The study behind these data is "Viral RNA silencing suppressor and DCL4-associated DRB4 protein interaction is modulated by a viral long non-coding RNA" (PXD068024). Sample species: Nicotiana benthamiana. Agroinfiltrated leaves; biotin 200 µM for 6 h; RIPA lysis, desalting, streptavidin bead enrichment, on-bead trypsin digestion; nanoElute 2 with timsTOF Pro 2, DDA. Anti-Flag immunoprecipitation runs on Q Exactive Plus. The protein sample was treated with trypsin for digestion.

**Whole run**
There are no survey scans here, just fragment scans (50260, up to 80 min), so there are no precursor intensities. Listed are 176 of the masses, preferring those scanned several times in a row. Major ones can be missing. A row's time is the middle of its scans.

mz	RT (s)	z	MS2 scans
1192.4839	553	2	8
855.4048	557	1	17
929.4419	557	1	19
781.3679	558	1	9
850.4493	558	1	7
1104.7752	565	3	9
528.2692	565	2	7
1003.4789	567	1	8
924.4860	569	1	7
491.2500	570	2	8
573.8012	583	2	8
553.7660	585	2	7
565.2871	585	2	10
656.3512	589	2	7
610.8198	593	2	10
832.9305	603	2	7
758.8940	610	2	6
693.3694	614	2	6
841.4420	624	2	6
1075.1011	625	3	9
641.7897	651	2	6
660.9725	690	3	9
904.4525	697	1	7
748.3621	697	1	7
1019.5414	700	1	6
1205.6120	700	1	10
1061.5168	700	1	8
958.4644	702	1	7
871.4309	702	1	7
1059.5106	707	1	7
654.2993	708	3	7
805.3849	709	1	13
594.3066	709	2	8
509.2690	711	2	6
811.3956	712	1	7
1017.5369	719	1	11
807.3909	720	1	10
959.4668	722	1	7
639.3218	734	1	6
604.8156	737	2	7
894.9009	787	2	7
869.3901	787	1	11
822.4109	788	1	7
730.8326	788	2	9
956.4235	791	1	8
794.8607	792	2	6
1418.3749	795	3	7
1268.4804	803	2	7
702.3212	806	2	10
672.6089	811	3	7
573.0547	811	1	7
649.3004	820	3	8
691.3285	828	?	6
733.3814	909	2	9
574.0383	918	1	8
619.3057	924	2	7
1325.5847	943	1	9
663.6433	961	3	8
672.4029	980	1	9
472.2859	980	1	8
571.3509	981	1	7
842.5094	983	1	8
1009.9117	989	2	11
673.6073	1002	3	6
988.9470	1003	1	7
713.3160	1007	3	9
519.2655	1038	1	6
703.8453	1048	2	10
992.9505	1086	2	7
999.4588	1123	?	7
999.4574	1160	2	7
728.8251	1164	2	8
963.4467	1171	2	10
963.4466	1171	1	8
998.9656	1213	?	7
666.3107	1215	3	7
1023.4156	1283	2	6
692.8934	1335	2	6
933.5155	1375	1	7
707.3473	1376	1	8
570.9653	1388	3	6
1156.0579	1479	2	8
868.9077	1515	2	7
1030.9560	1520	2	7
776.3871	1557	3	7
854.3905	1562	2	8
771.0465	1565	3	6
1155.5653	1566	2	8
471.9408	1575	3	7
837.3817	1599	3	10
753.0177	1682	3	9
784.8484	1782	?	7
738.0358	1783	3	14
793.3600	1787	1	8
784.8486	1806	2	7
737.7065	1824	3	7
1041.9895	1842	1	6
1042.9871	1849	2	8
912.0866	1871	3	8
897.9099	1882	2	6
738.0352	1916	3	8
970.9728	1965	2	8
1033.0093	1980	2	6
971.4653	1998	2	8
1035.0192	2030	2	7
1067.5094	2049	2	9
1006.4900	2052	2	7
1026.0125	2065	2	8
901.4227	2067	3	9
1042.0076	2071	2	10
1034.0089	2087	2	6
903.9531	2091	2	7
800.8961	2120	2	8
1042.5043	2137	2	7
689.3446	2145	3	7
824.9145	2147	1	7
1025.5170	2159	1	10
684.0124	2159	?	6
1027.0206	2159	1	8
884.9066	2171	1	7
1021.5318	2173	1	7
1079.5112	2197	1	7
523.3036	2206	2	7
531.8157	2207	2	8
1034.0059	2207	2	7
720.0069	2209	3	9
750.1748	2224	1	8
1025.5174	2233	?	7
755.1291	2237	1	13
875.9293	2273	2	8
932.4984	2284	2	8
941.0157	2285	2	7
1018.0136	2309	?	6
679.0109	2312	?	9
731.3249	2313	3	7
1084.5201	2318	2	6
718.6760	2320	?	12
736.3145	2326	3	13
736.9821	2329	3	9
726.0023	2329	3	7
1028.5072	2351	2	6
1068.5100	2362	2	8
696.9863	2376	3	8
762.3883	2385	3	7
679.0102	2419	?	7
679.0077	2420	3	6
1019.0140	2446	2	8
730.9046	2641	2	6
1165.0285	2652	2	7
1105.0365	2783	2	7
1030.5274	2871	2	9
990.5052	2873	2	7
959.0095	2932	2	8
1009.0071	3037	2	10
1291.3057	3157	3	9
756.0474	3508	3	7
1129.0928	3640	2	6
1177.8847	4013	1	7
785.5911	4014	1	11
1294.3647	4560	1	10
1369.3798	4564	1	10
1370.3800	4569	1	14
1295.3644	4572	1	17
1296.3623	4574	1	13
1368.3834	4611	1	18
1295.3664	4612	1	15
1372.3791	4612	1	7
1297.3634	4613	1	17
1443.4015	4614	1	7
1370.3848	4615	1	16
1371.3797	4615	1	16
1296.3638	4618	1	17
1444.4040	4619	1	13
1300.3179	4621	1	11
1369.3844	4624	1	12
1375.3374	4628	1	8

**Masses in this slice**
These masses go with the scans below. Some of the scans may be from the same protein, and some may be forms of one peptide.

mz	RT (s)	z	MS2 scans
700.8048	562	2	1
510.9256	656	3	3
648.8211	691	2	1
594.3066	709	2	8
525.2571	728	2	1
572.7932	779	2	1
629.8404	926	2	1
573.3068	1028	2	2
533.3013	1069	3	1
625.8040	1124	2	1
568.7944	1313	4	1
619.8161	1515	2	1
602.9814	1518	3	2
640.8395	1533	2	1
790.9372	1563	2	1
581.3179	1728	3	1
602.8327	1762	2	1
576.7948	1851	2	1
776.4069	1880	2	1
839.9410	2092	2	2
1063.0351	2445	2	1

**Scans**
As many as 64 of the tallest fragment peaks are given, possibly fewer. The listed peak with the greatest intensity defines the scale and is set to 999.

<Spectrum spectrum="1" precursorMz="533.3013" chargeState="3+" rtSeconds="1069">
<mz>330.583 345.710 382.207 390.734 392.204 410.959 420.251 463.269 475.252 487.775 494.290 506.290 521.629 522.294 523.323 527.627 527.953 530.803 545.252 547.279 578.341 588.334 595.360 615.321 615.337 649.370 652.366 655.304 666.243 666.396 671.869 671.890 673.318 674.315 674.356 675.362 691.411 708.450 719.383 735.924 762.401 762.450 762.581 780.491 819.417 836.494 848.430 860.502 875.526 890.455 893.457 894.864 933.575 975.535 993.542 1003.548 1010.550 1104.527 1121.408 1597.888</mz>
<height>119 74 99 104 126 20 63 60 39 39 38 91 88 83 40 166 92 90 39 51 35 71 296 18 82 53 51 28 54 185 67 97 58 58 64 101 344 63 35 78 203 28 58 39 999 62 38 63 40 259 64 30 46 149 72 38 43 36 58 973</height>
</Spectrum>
Ions assigned:
  475.252 y5
  527.627 precursor-NH3^3+
  578.341 b5-NH3
  588.334 y6
  595.360 b5
  675.362 y7
  691.411 b6-NH3
  708.450 b6
  762.401 y8
  762.450 b7-NH3
  819.417 y9
  836.494 b8
  890.455 y10
  993.542 b10-NH3
  1003.548 y11
  1010.550 b10
  1597.888 precursor
Plausible peptides:
* QKLPQLAGSSIEGAAK (fairly high, 90%)
Protein: transketolase (LOC104230044, A0A1U7WM95, Nicotiana sylvestris)

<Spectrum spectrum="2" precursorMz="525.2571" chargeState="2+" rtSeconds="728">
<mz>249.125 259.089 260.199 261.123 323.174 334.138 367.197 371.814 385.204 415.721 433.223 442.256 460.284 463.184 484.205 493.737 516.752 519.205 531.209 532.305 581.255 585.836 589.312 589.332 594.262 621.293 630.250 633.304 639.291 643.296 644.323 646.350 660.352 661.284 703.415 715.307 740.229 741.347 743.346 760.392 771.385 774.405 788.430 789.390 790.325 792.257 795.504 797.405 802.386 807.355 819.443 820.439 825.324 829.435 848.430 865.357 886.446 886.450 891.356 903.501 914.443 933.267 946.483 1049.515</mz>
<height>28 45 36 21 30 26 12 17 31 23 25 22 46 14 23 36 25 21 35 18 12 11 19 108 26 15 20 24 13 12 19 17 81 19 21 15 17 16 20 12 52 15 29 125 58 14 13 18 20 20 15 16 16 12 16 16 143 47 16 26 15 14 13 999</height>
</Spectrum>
Ions assigned:
  260.199 y2
  261.123 b2
  460.284 y4
  516.752 precursor-NH3^2+
  519.205 b4
  660.352 y6
  661.284 b6
  771.385 y7-H2O
  789.390 y7
  790.325 b7
  886.450 y8
  1049.515 precursor
Plausible peptides:
* YPEEAAELK (high, 99%)
Protein: transketolase (LOC104230044, A0A1U7WM95, Nicotiana sylvestris)

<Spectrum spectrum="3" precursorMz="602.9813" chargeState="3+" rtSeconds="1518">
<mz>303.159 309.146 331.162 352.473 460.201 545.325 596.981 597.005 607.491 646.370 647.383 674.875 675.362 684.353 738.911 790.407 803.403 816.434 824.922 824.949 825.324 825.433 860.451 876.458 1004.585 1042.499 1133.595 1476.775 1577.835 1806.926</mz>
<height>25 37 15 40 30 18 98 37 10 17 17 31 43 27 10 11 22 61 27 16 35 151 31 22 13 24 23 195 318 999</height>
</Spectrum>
Ions assigned:
  331.162 b4
  460.201 b5
  545.325 y5
  596.981 precursor-H2O^3+
  646.370 y6
  816.434 y15-NH3^2+
  824.949 y15^2+
  860.451 y16^2+
  876.458 y8
  1133.595 y10
  1476.775 y13
  1577.835 y14
  1806.926 precursor
Plausible peptides:
* SAATETIEKTETALVDK (high, 99%)
Protein: transketolase (LOC104230044, A0A1U7WM95, Nicotiana sylvestris)

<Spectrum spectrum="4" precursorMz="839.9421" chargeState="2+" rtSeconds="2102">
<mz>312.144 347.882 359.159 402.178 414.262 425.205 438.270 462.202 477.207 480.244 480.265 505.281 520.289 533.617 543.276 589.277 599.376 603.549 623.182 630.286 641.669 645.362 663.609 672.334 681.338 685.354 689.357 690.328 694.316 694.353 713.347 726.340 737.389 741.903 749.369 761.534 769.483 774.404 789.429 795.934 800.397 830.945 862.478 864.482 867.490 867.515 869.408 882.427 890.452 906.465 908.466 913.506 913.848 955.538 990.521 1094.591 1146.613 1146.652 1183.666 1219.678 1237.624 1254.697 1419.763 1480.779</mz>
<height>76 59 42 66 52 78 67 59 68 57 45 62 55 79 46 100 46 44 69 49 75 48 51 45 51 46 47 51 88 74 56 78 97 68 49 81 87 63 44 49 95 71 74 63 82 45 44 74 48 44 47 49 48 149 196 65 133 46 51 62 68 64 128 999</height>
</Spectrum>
Ions assigned:
  672.334 b7-NH3
  689.357 b7
  749.369 y6
  774.404 y14-H2O^2+
  800.397 b8-NH3
  830.945 precursor-H2O^2+
  990.521 y8
  1146.613 y10
Plausible peptides:
* IFNSAGVQISETVWK (fairly high, 85%)
Protein: Protein VACUOLELESS1 (LOC104237844, A0A1U7XTY9, Nicotiana sylvestris)

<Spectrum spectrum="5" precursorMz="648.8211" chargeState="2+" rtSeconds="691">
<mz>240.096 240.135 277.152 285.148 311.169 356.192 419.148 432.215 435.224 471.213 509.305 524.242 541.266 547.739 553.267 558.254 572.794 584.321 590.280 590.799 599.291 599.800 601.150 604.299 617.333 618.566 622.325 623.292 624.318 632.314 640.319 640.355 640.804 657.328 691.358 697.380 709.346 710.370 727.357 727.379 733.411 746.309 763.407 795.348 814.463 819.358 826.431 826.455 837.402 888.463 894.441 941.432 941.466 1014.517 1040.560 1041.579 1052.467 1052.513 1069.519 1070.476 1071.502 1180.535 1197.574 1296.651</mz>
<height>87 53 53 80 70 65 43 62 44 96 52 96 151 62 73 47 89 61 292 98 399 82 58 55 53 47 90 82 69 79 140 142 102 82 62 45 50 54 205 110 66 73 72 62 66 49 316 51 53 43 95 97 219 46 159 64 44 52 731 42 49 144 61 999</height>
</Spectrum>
Ions assigned:
  356.192 b4
  471.213 b5
  524.242 y5-NH3
  541.266 y5
  553.267 b6-NH3
  590.280 y12-H2O^2+
  599.291 y12^2+
  622.325 y6-H2O
  623.292 y6-NH3
  640.319 y6
  657.328 b7
  709.346 y7-H2O
  727.357 y7
  826.431 y8
  941.466 y9
  1069.519 y11
  1180.535 y12-NH3
  1197.574 y12
  1296.651 precursor
Plausible peptides:
* VQGADVSVYGSSK (high, 99%)
Protein: GDP-mannose 3,5-epimerase 1 (LOC104215275, A0A1U7V573, Nicotiana sylvestris)

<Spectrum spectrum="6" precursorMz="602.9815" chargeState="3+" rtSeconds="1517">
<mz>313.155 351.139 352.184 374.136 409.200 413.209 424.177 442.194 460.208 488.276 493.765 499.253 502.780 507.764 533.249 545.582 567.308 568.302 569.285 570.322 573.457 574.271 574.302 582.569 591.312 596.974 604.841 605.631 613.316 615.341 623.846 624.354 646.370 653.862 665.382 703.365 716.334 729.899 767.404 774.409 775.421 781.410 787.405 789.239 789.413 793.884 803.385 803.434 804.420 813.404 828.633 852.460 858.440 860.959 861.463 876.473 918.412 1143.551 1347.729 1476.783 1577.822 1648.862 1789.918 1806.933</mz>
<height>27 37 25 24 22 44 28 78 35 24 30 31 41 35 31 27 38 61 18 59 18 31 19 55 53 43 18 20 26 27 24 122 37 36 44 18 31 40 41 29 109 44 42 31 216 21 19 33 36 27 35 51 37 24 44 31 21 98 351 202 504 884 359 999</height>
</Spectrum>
The same precursor as scan 3 and at about the same time. Shared peaks include scan 3's b5, y6, y8, y13 and y14.
Ions assigned:
  313.155 b4-H2O
  442.194 b5-H2O
  460.208 b5
  502.780 y9^2+
  507.764 b10-H2O^2+
  567.308 y10^2+
  596.974 precursor-H2O^3+
  615.341 y11-NH3^2+
  623.846 y11^2+
  646.370 y6
  729.899 y13-H2O^2+
  775.421 y7
  789.413 y14^2+
  803.385 b8
  858.440 y8-H2O
  876.473 y8
  1143.551 b11-H2O
  1347.729 y12
  1476.783 y13
  1577.822 y14
  1648.862 y15
  1806.933 precursor
Plausible peptides:
* SAATETIEKTETALVDK (high, 99%)
Protein: transketolase (LOC104230044, A0A1U7WM95, Nicotiana sylvestris)

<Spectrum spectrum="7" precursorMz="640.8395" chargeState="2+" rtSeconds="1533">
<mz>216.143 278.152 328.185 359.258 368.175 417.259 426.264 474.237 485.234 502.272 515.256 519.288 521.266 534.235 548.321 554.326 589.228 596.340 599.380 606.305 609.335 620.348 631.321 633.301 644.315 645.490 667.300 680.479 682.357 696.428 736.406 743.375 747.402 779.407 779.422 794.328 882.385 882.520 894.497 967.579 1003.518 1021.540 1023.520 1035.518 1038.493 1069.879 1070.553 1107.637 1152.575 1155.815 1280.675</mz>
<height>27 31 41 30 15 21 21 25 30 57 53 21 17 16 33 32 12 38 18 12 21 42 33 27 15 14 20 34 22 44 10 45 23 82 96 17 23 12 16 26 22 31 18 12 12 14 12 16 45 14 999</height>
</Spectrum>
Ions assigned:
  485.234 b4-NH3
  502.272 b4
  519.288 y4
  682.357 y5
  779.407 y6
  1003.518 y8-H2O
  1021.540 y8
  1035.518 b8
  1152.575 y9
  1280.675 precursor
Plausible peptides:
* KMEIPYC(cam)IVK (fairly high, 90%)
Protein: 60S ribosomal protein L7a (LOC104222388, A0A1U7VZX4, Nicotiana sylvestris)

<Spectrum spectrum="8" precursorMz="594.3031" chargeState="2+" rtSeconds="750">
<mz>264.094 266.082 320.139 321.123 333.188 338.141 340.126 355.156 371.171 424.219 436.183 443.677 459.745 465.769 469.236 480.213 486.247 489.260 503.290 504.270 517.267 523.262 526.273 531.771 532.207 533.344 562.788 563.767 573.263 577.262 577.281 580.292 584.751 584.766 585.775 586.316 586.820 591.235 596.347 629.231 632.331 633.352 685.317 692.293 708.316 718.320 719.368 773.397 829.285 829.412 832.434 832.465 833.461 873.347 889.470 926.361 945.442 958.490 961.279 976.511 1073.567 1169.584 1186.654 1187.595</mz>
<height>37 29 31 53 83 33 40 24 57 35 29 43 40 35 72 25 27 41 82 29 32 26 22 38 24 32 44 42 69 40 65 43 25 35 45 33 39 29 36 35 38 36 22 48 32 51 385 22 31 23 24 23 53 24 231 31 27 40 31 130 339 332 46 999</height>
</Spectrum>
Ions assigned:
  333.188 y3
  338.141 b4-H2O
  469.236 b5
  503.290 y5
  632.331 y6
  685.317 b7
  719.368 y7
  832.465 y8
  889.470 y9
  958.490 y10-H2O
  976.511 y10
  1073.567 y11
  1187.595 precursor
Plausible peptides:
* NPSGLSEGISAR (high, 99%)
Protein: Uncharacterized protein LOC104245678 (LOC104245678, A0A1U7YLC2, Nicotiana sylvestris)

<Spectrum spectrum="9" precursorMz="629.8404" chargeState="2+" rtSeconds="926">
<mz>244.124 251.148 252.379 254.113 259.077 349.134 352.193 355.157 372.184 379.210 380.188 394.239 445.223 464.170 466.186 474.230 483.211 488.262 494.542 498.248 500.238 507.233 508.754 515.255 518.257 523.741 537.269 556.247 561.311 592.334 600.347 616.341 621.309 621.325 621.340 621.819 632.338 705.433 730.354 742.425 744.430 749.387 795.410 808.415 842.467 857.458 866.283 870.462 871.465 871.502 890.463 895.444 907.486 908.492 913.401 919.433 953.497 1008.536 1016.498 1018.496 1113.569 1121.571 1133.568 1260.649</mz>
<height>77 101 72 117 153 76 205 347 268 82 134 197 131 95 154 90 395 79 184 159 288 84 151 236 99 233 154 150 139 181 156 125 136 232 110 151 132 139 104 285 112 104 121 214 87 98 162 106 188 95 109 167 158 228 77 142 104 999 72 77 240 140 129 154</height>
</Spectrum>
Ions assigned:
  251.148 b2
  352.193 b3
  372.184 y3-NH3
  500.238 y4-H2O
  515.255 b4
  518.257 y4
  561.311 y9^2+
  621.325 precursor-NH3^2+
  744.430 y6
  842.467 a7
  870.462 b7
  890.463 y7-NH3
  907.486 y7
  1008.536 y8
Plausible peptides:
* HITYLIEQNK (high, 99%)
Protein: 60S ribosomal protein L7a (LOC104222388, A0A1U7VZX4, Nicotiana sylvestris)

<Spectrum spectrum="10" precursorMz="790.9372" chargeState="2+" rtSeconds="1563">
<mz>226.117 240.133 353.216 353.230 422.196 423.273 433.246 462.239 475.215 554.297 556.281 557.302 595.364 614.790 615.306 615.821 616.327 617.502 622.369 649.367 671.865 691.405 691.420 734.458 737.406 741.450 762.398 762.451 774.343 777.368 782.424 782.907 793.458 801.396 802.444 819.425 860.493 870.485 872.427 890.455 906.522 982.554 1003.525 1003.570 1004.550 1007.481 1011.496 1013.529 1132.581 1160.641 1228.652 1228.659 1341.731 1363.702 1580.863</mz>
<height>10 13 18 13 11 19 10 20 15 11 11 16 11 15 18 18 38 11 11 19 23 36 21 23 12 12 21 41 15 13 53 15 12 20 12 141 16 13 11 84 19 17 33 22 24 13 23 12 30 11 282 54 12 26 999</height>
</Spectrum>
Against scan 1, this peptide measures about 17.02 Da lighter. Shared peaks include scan 1's y8, y9, y10 and y11. Shifted by that mass: that scan's b6 to 691.420.
Ions assigned:
  240.133 b2
  353.216 b3
  433.246 b4-NH3
  557.302 y12-H2O^2+
  691.420 b6
  734.458 a7
  762.398 y8
  762.451 b7
  782.424 precursor-NH3^2+
  801.396 y9-H2O
  802.444 b8-NH3
  819.425 y9
  890.455 y10
  906.522 b9
  1003.525 y11
  1228.652 y13
  1341.731 y14
  1363.702 b14
  1580.863 precursor
Plausible peptides:
* (pyro)-QKLPQLAGSSIEGAAK (high, 99%)
Protein: transketolase (LOC104230044, A0A1U7WM95, Nicotiana sylvestris)

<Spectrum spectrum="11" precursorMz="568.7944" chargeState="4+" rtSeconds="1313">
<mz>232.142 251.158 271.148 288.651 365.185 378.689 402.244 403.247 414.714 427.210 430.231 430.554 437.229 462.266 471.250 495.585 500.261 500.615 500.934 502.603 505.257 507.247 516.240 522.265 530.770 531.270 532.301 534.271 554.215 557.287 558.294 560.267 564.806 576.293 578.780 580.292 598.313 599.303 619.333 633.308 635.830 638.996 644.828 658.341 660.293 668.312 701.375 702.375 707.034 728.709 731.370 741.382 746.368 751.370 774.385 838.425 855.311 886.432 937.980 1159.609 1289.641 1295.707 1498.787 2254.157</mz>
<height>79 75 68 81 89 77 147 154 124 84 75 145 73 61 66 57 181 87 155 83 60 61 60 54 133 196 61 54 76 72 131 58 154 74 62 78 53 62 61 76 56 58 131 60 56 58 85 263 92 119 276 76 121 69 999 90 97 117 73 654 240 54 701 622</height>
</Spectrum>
Ions assigned:
  232.142 y2
  251.158 y5^2+
  288.651 b5^2+
  378.689 b7-H2O^2+
  402.244 y4
  430.231 y8^2+
  500.261 y14^3+
  522.265 y10-NH3^2+
  530.770 y10^2+
  557.287 b10^2+
  576.293 b5
  598.313 b11-NH3^2+
  599.303 y6-NH3
  635.830 y12-H2O^2+
  644.828 y12^2+
  701.375 y13^2+
  731.370 y7
  741.382 y14-NH3^2+
  774.385 b7
  886.432 b16^2+
  1159.609 y11
  1498.787 y14
Plausible peptides:
* ASNRFPTPLEVSNKDDVAVGR (high, 99%)
Protein: aspartate-semialdehyde dehydrogenase (LOC104230363, A0A1U7WVV9, Nicotiana sylvestris)

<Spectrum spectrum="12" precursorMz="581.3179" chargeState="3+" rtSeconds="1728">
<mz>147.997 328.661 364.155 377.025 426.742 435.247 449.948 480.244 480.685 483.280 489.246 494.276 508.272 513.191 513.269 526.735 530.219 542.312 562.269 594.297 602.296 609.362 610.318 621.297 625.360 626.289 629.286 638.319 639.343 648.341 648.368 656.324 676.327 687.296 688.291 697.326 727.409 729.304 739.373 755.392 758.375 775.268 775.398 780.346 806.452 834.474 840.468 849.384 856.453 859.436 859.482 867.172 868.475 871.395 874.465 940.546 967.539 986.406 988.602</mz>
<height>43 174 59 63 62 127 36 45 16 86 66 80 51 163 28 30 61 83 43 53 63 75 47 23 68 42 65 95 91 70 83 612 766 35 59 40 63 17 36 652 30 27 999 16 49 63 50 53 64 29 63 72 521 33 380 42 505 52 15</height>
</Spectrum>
Ions assigned:
  328.661 b6^2+
  494.276 y10^2+
  638.319 b6-H2O
  639.343 b12-H2O^2+
  648.341 b12^2+
  656.324 b6
  676.327 y7
  755.392 b7
  758.375 y8-NH3
  775.398 y8
  856.453 y9-H2O
  868.475 b8
  874.465 y9
  967.539 b9
Plausible peptides:
* KDSPLDVIVVNDSGGVK (fairly high, 90%)
Protein: Glyceraldehyde-3-phosphate dehydrogenase (LOC104229906, A0A1U7WUG0, Nicotiana sylvestris)

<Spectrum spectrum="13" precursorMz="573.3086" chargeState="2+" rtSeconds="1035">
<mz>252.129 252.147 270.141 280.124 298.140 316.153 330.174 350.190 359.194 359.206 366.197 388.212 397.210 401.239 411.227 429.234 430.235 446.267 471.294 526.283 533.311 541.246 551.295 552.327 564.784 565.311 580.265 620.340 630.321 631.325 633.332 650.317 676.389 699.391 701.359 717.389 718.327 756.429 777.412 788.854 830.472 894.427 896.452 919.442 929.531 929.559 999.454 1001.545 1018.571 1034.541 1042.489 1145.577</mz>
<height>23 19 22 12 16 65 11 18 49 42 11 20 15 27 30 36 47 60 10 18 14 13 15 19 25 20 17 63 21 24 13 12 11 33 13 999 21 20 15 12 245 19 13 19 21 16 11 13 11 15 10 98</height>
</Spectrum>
Ions assigned:
  298.140 b3-H2O
  316.153 b3
  330.174 y3-NH3
  350.190 y7-H2O^2+
  359.194 y7^2+
  401.239 a4
  411.227 b4-H2O
  429.234 b4
  446.267 y4
  526.283 b5
  533.311 y5
  620.340 y6
  699.391 y7-H2O
  717.389 y7
  830.472 y8
  929.531 y9
Plausible peptides:
* ESVLPSSVTAR (high, 99%)
Protein: transketolase (LOC104230044, A0A1U7WM95, Nicotiana sylvestris)

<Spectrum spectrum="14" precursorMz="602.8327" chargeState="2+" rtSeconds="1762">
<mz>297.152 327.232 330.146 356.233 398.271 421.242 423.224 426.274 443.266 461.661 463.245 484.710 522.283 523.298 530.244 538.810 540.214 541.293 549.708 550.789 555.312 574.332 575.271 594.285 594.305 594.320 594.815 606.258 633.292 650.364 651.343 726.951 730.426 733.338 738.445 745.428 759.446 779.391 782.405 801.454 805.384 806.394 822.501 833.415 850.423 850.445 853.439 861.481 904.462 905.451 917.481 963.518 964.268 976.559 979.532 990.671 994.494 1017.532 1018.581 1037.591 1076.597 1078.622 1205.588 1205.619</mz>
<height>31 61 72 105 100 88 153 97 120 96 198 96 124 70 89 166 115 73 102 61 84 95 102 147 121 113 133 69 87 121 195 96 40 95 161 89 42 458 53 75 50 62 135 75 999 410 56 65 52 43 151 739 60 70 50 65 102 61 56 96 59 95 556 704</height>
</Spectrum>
Ions assigned:
  423.224 y3
  426.274 b5
  522.283 y4
  538.810 y9^2+
  555.312 b6
  574.332 y10^2+
  594.320 precursor-NH3^2+
  779.391 y6
  833.415 y7-NH3
  850.423 y7
  963.518 y8
  1076.597 y9
Plausible peptides:
* GALIAEQVFEK (high, 99%)
Protein: Probable cytosine deaminase (LOC104237076, A0A1U7XSI4, Nicotiana sylvestris)

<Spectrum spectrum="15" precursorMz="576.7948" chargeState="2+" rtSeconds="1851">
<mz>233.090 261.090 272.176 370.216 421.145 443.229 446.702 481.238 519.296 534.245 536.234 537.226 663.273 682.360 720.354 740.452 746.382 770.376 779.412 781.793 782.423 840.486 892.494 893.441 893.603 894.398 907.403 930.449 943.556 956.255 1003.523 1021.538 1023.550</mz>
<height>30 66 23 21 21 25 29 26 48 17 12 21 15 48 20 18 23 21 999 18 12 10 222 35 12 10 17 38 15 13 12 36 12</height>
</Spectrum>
Compared with scan 7, the neutral mass is about 128.09 Da lighter. The peaks in common include scan 7's y4, y5, y6 and y8.
Ions assigned:
  261.090 b2
  519.296 y4
  682.360 y5
  779.412 y6
  892.494 y7
  907.403 b7
  1003.523 y8-H2O
  1021.538 y8
Plausible peptides:
* MEIPYC(cam)IVK (high, 99%)
Protein: 60S ribosomal protein L7a (LOC104222388, A0A1U7VZX4, Nicotiana sylvestris)

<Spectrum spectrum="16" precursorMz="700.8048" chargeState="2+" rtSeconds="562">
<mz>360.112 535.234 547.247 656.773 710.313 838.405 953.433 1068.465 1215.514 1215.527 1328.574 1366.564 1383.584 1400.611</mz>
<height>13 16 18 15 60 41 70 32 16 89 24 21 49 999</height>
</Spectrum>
Ions assigned:
  547.247 y4
  656.773 y10-NH3^2+
  710.313 y5
  838.405 y6
  953.433 y7
  1068.465 y8
  1215.527 y9
  1400.611 precursor
Plausible peptides:
* ANFN(deam)DKYEENR (high, 99%)
Protein: 60S ribosomal protein L7a (LOC104222388, A0A1U7VZX4, Nicotiana sylvestris)

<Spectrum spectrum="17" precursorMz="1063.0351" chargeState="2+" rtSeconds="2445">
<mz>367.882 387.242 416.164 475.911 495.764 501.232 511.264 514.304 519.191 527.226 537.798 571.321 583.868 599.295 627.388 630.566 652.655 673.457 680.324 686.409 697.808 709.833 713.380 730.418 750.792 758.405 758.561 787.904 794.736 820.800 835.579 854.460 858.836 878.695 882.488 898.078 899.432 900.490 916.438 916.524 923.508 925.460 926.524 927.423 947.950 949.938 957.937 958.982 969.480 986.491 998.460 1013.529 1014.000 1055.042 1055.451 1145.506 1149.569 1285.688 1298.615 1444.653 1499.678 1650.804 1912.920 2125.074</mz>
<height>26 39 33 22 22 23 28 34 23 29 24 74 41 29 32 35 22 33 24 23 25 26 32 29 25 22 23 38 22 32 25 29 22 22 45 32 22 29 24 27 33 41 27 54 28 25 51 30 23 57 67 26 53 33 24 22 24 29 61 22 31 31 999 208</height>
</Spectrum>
Ions assigned:
  514.304 b5
  627.388 b6
  899.432 y18-H2O^2+
  927.423 y8
  947.950 y19-H2O^2+
  998.460 y9
  1285.688 b14
  1912.920 y19
  2125.074 precursor
Plausible peptides:
* VLPGFLGGSADLASSNM(ox)TLMK (low, 50%)
* VLPGFLGGSADLASSNMTLM(ox)K (low, 40%)
The peaks do not settle the modification site.
Protein: transketolase (LOC104230044, A0A1U7WM95, Nicotiana sylvestris)

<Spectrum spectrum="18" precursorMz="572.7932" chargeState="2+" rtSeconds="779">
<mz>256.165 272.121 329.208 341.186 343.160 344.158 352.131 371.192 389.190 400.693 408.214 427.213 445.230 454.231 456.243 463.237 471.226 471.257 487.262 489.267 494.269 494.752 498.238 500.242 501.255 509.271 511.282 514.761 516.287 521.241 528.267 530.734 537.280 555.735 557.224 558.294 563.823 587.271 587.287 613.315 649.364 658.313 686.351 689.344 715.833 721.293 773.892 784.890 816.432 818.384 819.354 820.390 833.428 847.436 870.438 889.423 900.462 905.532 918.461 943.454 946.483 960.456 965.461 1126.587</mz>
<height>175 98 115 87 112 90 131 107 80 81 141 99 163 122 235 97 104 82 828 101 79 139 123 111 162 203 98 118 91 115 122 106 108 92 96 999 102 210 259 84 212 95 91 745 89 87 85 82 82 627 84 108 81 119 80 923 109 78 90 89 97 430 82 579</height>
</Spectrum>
Ions assigned:
  256.165 b3
  400.693 y7-H2O^2+
  456.243 b5
  487.262 y4
  528.267 y10-H2O^2+
  537.280 y10^2+
  558.294 y5
  587.287 b6
  658.313 b7
  689.344 y6
  818.384 y7
  889.423 y8
  960.456 y9
Plausible peptides:
* ALAAEMAPNTR (high, 99%)
Protein: Tropinone reductase-like 3 isoform X1 (LOC104220534, A0A1U7W514, Nicotiana sylvestris)

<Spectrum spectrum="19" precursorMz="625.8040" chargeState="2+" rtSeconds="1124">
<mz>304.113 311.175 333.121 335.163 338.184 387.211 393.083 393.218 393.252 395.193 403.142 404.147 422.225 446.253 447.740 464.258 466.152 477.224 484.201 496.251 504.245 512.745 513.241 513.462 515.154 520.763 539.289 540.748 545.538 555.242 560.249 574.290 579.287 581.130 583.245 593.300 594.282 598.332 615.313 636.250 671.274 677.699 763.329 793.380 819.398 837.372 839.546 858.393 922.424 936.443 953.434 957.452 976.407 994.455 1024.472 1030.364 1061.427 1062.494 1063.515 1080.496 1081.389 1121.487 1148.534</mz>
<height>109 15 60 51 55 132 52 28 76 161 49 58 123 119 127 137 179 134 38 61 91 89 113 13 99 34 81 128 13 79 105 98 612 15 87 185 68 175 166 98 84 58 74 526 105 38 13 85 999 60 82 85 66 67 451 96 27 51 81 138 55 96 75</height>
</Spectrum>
Ions assigned:
  311.175 b4-H2O
  393.218 y3
  403.142 internal SAED
  446.253 y4-H2O
  464.258 y4
  540.748 y10^2+
  555.242 b6-H2O
  579.287 y5
  793.380 y7
  858.393 b9
  922.424 y8
  1062.494 y10-H2O
  1080.496 y10
Plausible peptides:
* GISAEDVN(deam)AAFR (high, 99%)
Protein: Glyceraldehyde-3-phosphate dehydrogenase (LOC104229906, A0A1U7WUG0, Nicotiana sylvestris)

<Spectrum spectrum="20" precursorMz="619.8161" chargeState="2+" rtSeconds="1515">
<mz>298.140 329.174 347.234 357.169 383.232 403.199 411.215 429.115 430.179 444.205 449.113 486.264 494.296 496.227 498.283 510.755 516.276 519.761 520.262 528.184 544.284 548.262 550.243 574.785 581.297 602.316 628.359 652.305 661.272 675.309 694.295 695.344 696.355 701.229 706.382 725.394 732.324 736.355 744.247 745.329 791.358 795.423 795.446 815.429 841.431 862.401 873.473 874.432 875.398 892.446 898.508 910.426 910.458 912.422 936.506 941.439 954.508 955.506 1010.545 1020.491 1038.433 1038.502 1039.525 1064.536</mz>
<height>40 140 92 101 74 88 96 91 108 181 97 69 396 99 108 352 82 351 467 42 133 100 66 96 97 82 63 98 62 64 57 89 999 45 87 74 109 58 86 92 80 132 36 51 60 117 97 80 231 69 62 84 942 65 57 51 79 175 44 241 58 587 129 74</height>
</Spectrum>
Ions assigned:
  347.234 y3
  444.205 b4
  494.296 y4
  510.755 y9-H2O^2+
  519.761 y9^2+
  696.355 y6
  745.329 b7
  795.423 y7
  892.446 y8-H2O
  910.458 y8
  1020.491 y9-H2O
  1038.502 y9
Plausible peptides:
* SLQDVSDFVTK (high, 99%)
Protein: Peter Pan-like protein (LOC104211923, A0A1U7VAR7, Nicotiana sylvestris)

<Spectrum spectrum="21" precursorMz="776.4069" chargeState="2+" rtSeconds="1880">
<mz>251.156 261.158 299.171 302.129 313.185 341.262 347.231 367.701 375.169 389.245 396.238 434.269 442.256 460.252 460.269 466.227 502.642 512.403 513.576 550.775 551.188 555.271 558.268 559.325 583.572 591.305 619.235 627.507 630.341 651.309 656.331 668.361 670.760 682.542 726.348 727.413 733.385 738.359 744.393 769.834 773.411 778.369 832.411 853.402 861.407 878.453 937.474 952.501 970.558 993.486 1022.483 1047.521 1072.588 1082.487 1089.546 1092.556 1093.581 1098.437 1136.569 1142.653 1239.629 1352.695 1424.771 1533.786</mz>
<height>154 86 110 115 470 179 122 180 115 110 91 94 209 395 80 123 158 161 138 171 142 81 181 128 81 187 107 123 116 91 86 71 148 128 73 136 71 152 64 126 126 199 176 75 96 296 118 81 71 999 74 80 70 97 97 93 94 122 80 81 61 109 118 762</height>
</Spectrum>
Ions assigned:
  313.185 b3
  389.245 y3
  460.252 b4
  559.325 b5
  591.305 y5
  656.331 b6-H2O
  773.411 y7-H2O
  878.453 y8
  993.486 y9
  1092.556 y10
  1239.629 y11
  1352.695 y12
Plausible peptides:
* QAIFVDSSISDTIR (high, 99%)
Protein: Protein VACUOLELESS1 (LOC104237844, A0A1U7XTY9, Nicotiana sylvestris)

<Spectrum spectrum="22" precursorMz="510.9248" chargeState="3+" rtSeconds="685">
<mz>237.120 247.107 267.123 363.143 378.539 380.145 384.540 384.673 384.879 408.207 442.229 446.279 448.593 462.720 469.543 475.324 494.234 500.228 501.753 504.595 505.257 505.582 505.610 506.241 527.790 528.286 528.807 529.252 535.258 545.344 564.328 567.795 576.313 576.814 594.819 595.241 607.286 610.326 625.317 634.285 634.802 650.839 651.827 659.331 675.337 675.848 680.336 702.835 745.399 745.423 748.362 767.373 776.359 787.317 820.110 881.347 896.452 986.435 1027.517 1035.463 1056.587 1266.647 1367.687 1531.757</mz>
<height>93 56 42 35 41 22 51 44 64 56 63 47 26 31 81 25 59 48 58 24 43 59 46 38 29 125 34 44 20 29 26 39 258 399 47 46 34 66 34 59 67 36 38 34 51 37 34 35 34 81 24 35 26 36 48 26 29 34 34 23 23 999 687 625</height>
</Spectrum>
Ions assigned:
  237.120 a2
  247.107 b2-H2O
  380.145 b3
  384.673 b7-H2O^2+
  446.279 y4
  505.257 precursor-NH3^3+
  527.790 y10^2+
  545.344 y5
  567.795 y11-NH3^2+
  576.313 y11^2+
  607.286 internal PTAHAE
  625.317 y12-NH3^2+
  675.337 y13-H2O^2+
  675.848 y13-NH3^2+
  745.423 y7
  986.435 b9
  1266.647 y12
  1367.687 y13
Plausible peptides:
* YTDPTAHAEVTAVR (high, 99%)
Protein: Probable cytosine deaminase (LOC104237076, A0A1U7XSI4, Nicotiana sylvestris)

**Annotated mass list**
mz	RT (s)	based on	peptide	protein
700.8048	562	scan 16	ANFN(deam)DKYEENR	60S ribosomal protein L7a (A0A1U7VZX4)
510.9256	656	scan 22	YTDPTAHAEVTAVR	Probable cytosine deaminase (A0A1U7XSI4)
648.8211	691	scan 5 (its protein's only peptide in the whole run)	VQGADVSVYGSSK	GDP-mannose 3,5-epimerase 1 (A0A1U7V573) (rests on one peptide)
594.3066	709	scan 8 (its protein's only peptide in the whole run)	NPSGLSEGISAR	Uncharacterized protein LOC104245678 (A0A1U7YLC2) (rests on one peptide)
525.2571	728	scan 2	YPEEAAELK	transketolase (A0A1U7WM95)
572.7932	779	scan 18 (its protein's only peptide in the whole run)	ALAAEMAPNTR	Tropinone reductase-like 3 isoform X1 (A0A1U7W514) (rests on one peptide)
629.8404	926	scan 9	HITYLIEQNK	60S ribosomal protein L7a (A0A1U7VZX4)
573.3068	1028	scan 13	ESVLPSSVTAR	transketolase (A0A1U7WM95)
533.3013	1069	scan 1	QKLPQLAGSSIEGAAK	transketolase (A0A1U7WM95)
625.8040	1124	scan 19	GISAEDVN(deam)AAFR	Glyceraldehyde-3-phosphate dehydrogenase (A0A1U7WUG0)
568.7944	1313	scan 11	ASNRFPTPLEVSNKDDVAVGR	aspartate-semialdehyde dehydrogenase (A0A1U7WVV9)
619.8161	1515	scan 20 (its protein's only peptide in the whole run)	SLQDVSDFVTK	Peter Pan-like protein (A0A1U7VAR7) (rests on one peptide)
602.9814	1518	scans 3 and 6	SAATETIEKTETALVDK	transketolase (A0A1U7WM95)
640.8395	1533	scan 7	KMEIPYC(cam)IVK	60S ribosomal protein L7a (A0A1U7VZX4)
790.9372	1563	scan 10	(pyro)-QKLPQLAGSSIEGAAK	transketolase (A0A1U7WM95)
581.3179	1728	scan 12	KDSPLDVIVVNDSGGVK	Glyceraldehyde-3-phosphate dehydrogenase (A0A1U7WUG0)
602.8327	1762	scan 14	GALIAEQVFEK	Probable cytosine deaminase (A0A1U7XSI4)
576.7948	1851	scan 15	MEIPYC(cam)IVK	60S ribosomal protein L7a (A0A1U7VZX4)
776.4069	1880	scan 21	QAIFVDSSISDTIR	Protein VACUOLELESS1 (A0A1U7XTY9)
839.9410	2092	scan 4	IFNSAGVQISETVWK	Protein VACUOLELESS1 (A0A1U7XTY9)
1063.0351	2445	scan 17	VLPGFLGGSADLASSNM(ox)TLMK (site uncertain)	transketolase (A0A1U7WM95)

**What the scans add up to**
- Scans 1, 2, 3, 6, 10, 13 and 17: 5 peptides of transketolase (LOC104230044, A0A1U7WM95, Nicotiana sylvestris). These scans cover residues 67-83, 398-406, 447-467, 599-614 and 676-686 of its 741 residues.
- Scans 4 and 21: 2 peptides of Protein VACUOLELESS1 (LOC104237844, A0A1U7XTY9, Nicotiana sylvestris). These scans cover residues 70-84 and 690-703 of its 843 residues.
- Scans 7, 9, 15 and 16: 4 peptides of 60S ribosomal protein L7a (LOC104222388, A0A1U7VZX4, Nicotiana sylvestris). These scans cover residues 134-143, 168-177 and 216-226 of its 258 residues.
- Scans 12 and 19: 2 peptides of Glyceraldehyde-3-phosphate dehydrogenase (LOC104229906, A0A1U7WUG0, Nicotiana sylvestris). These scans cover residues 106-122 and 337-348 of its 449 residues.
- Scans 14 and 22: 2 peptides of Probable cytosine deaminase (LOC104237076, A0A1U7XSI4, Nicotiana sylvestris). These scans cover residues 75-88 and 168-178 of its 186 residues.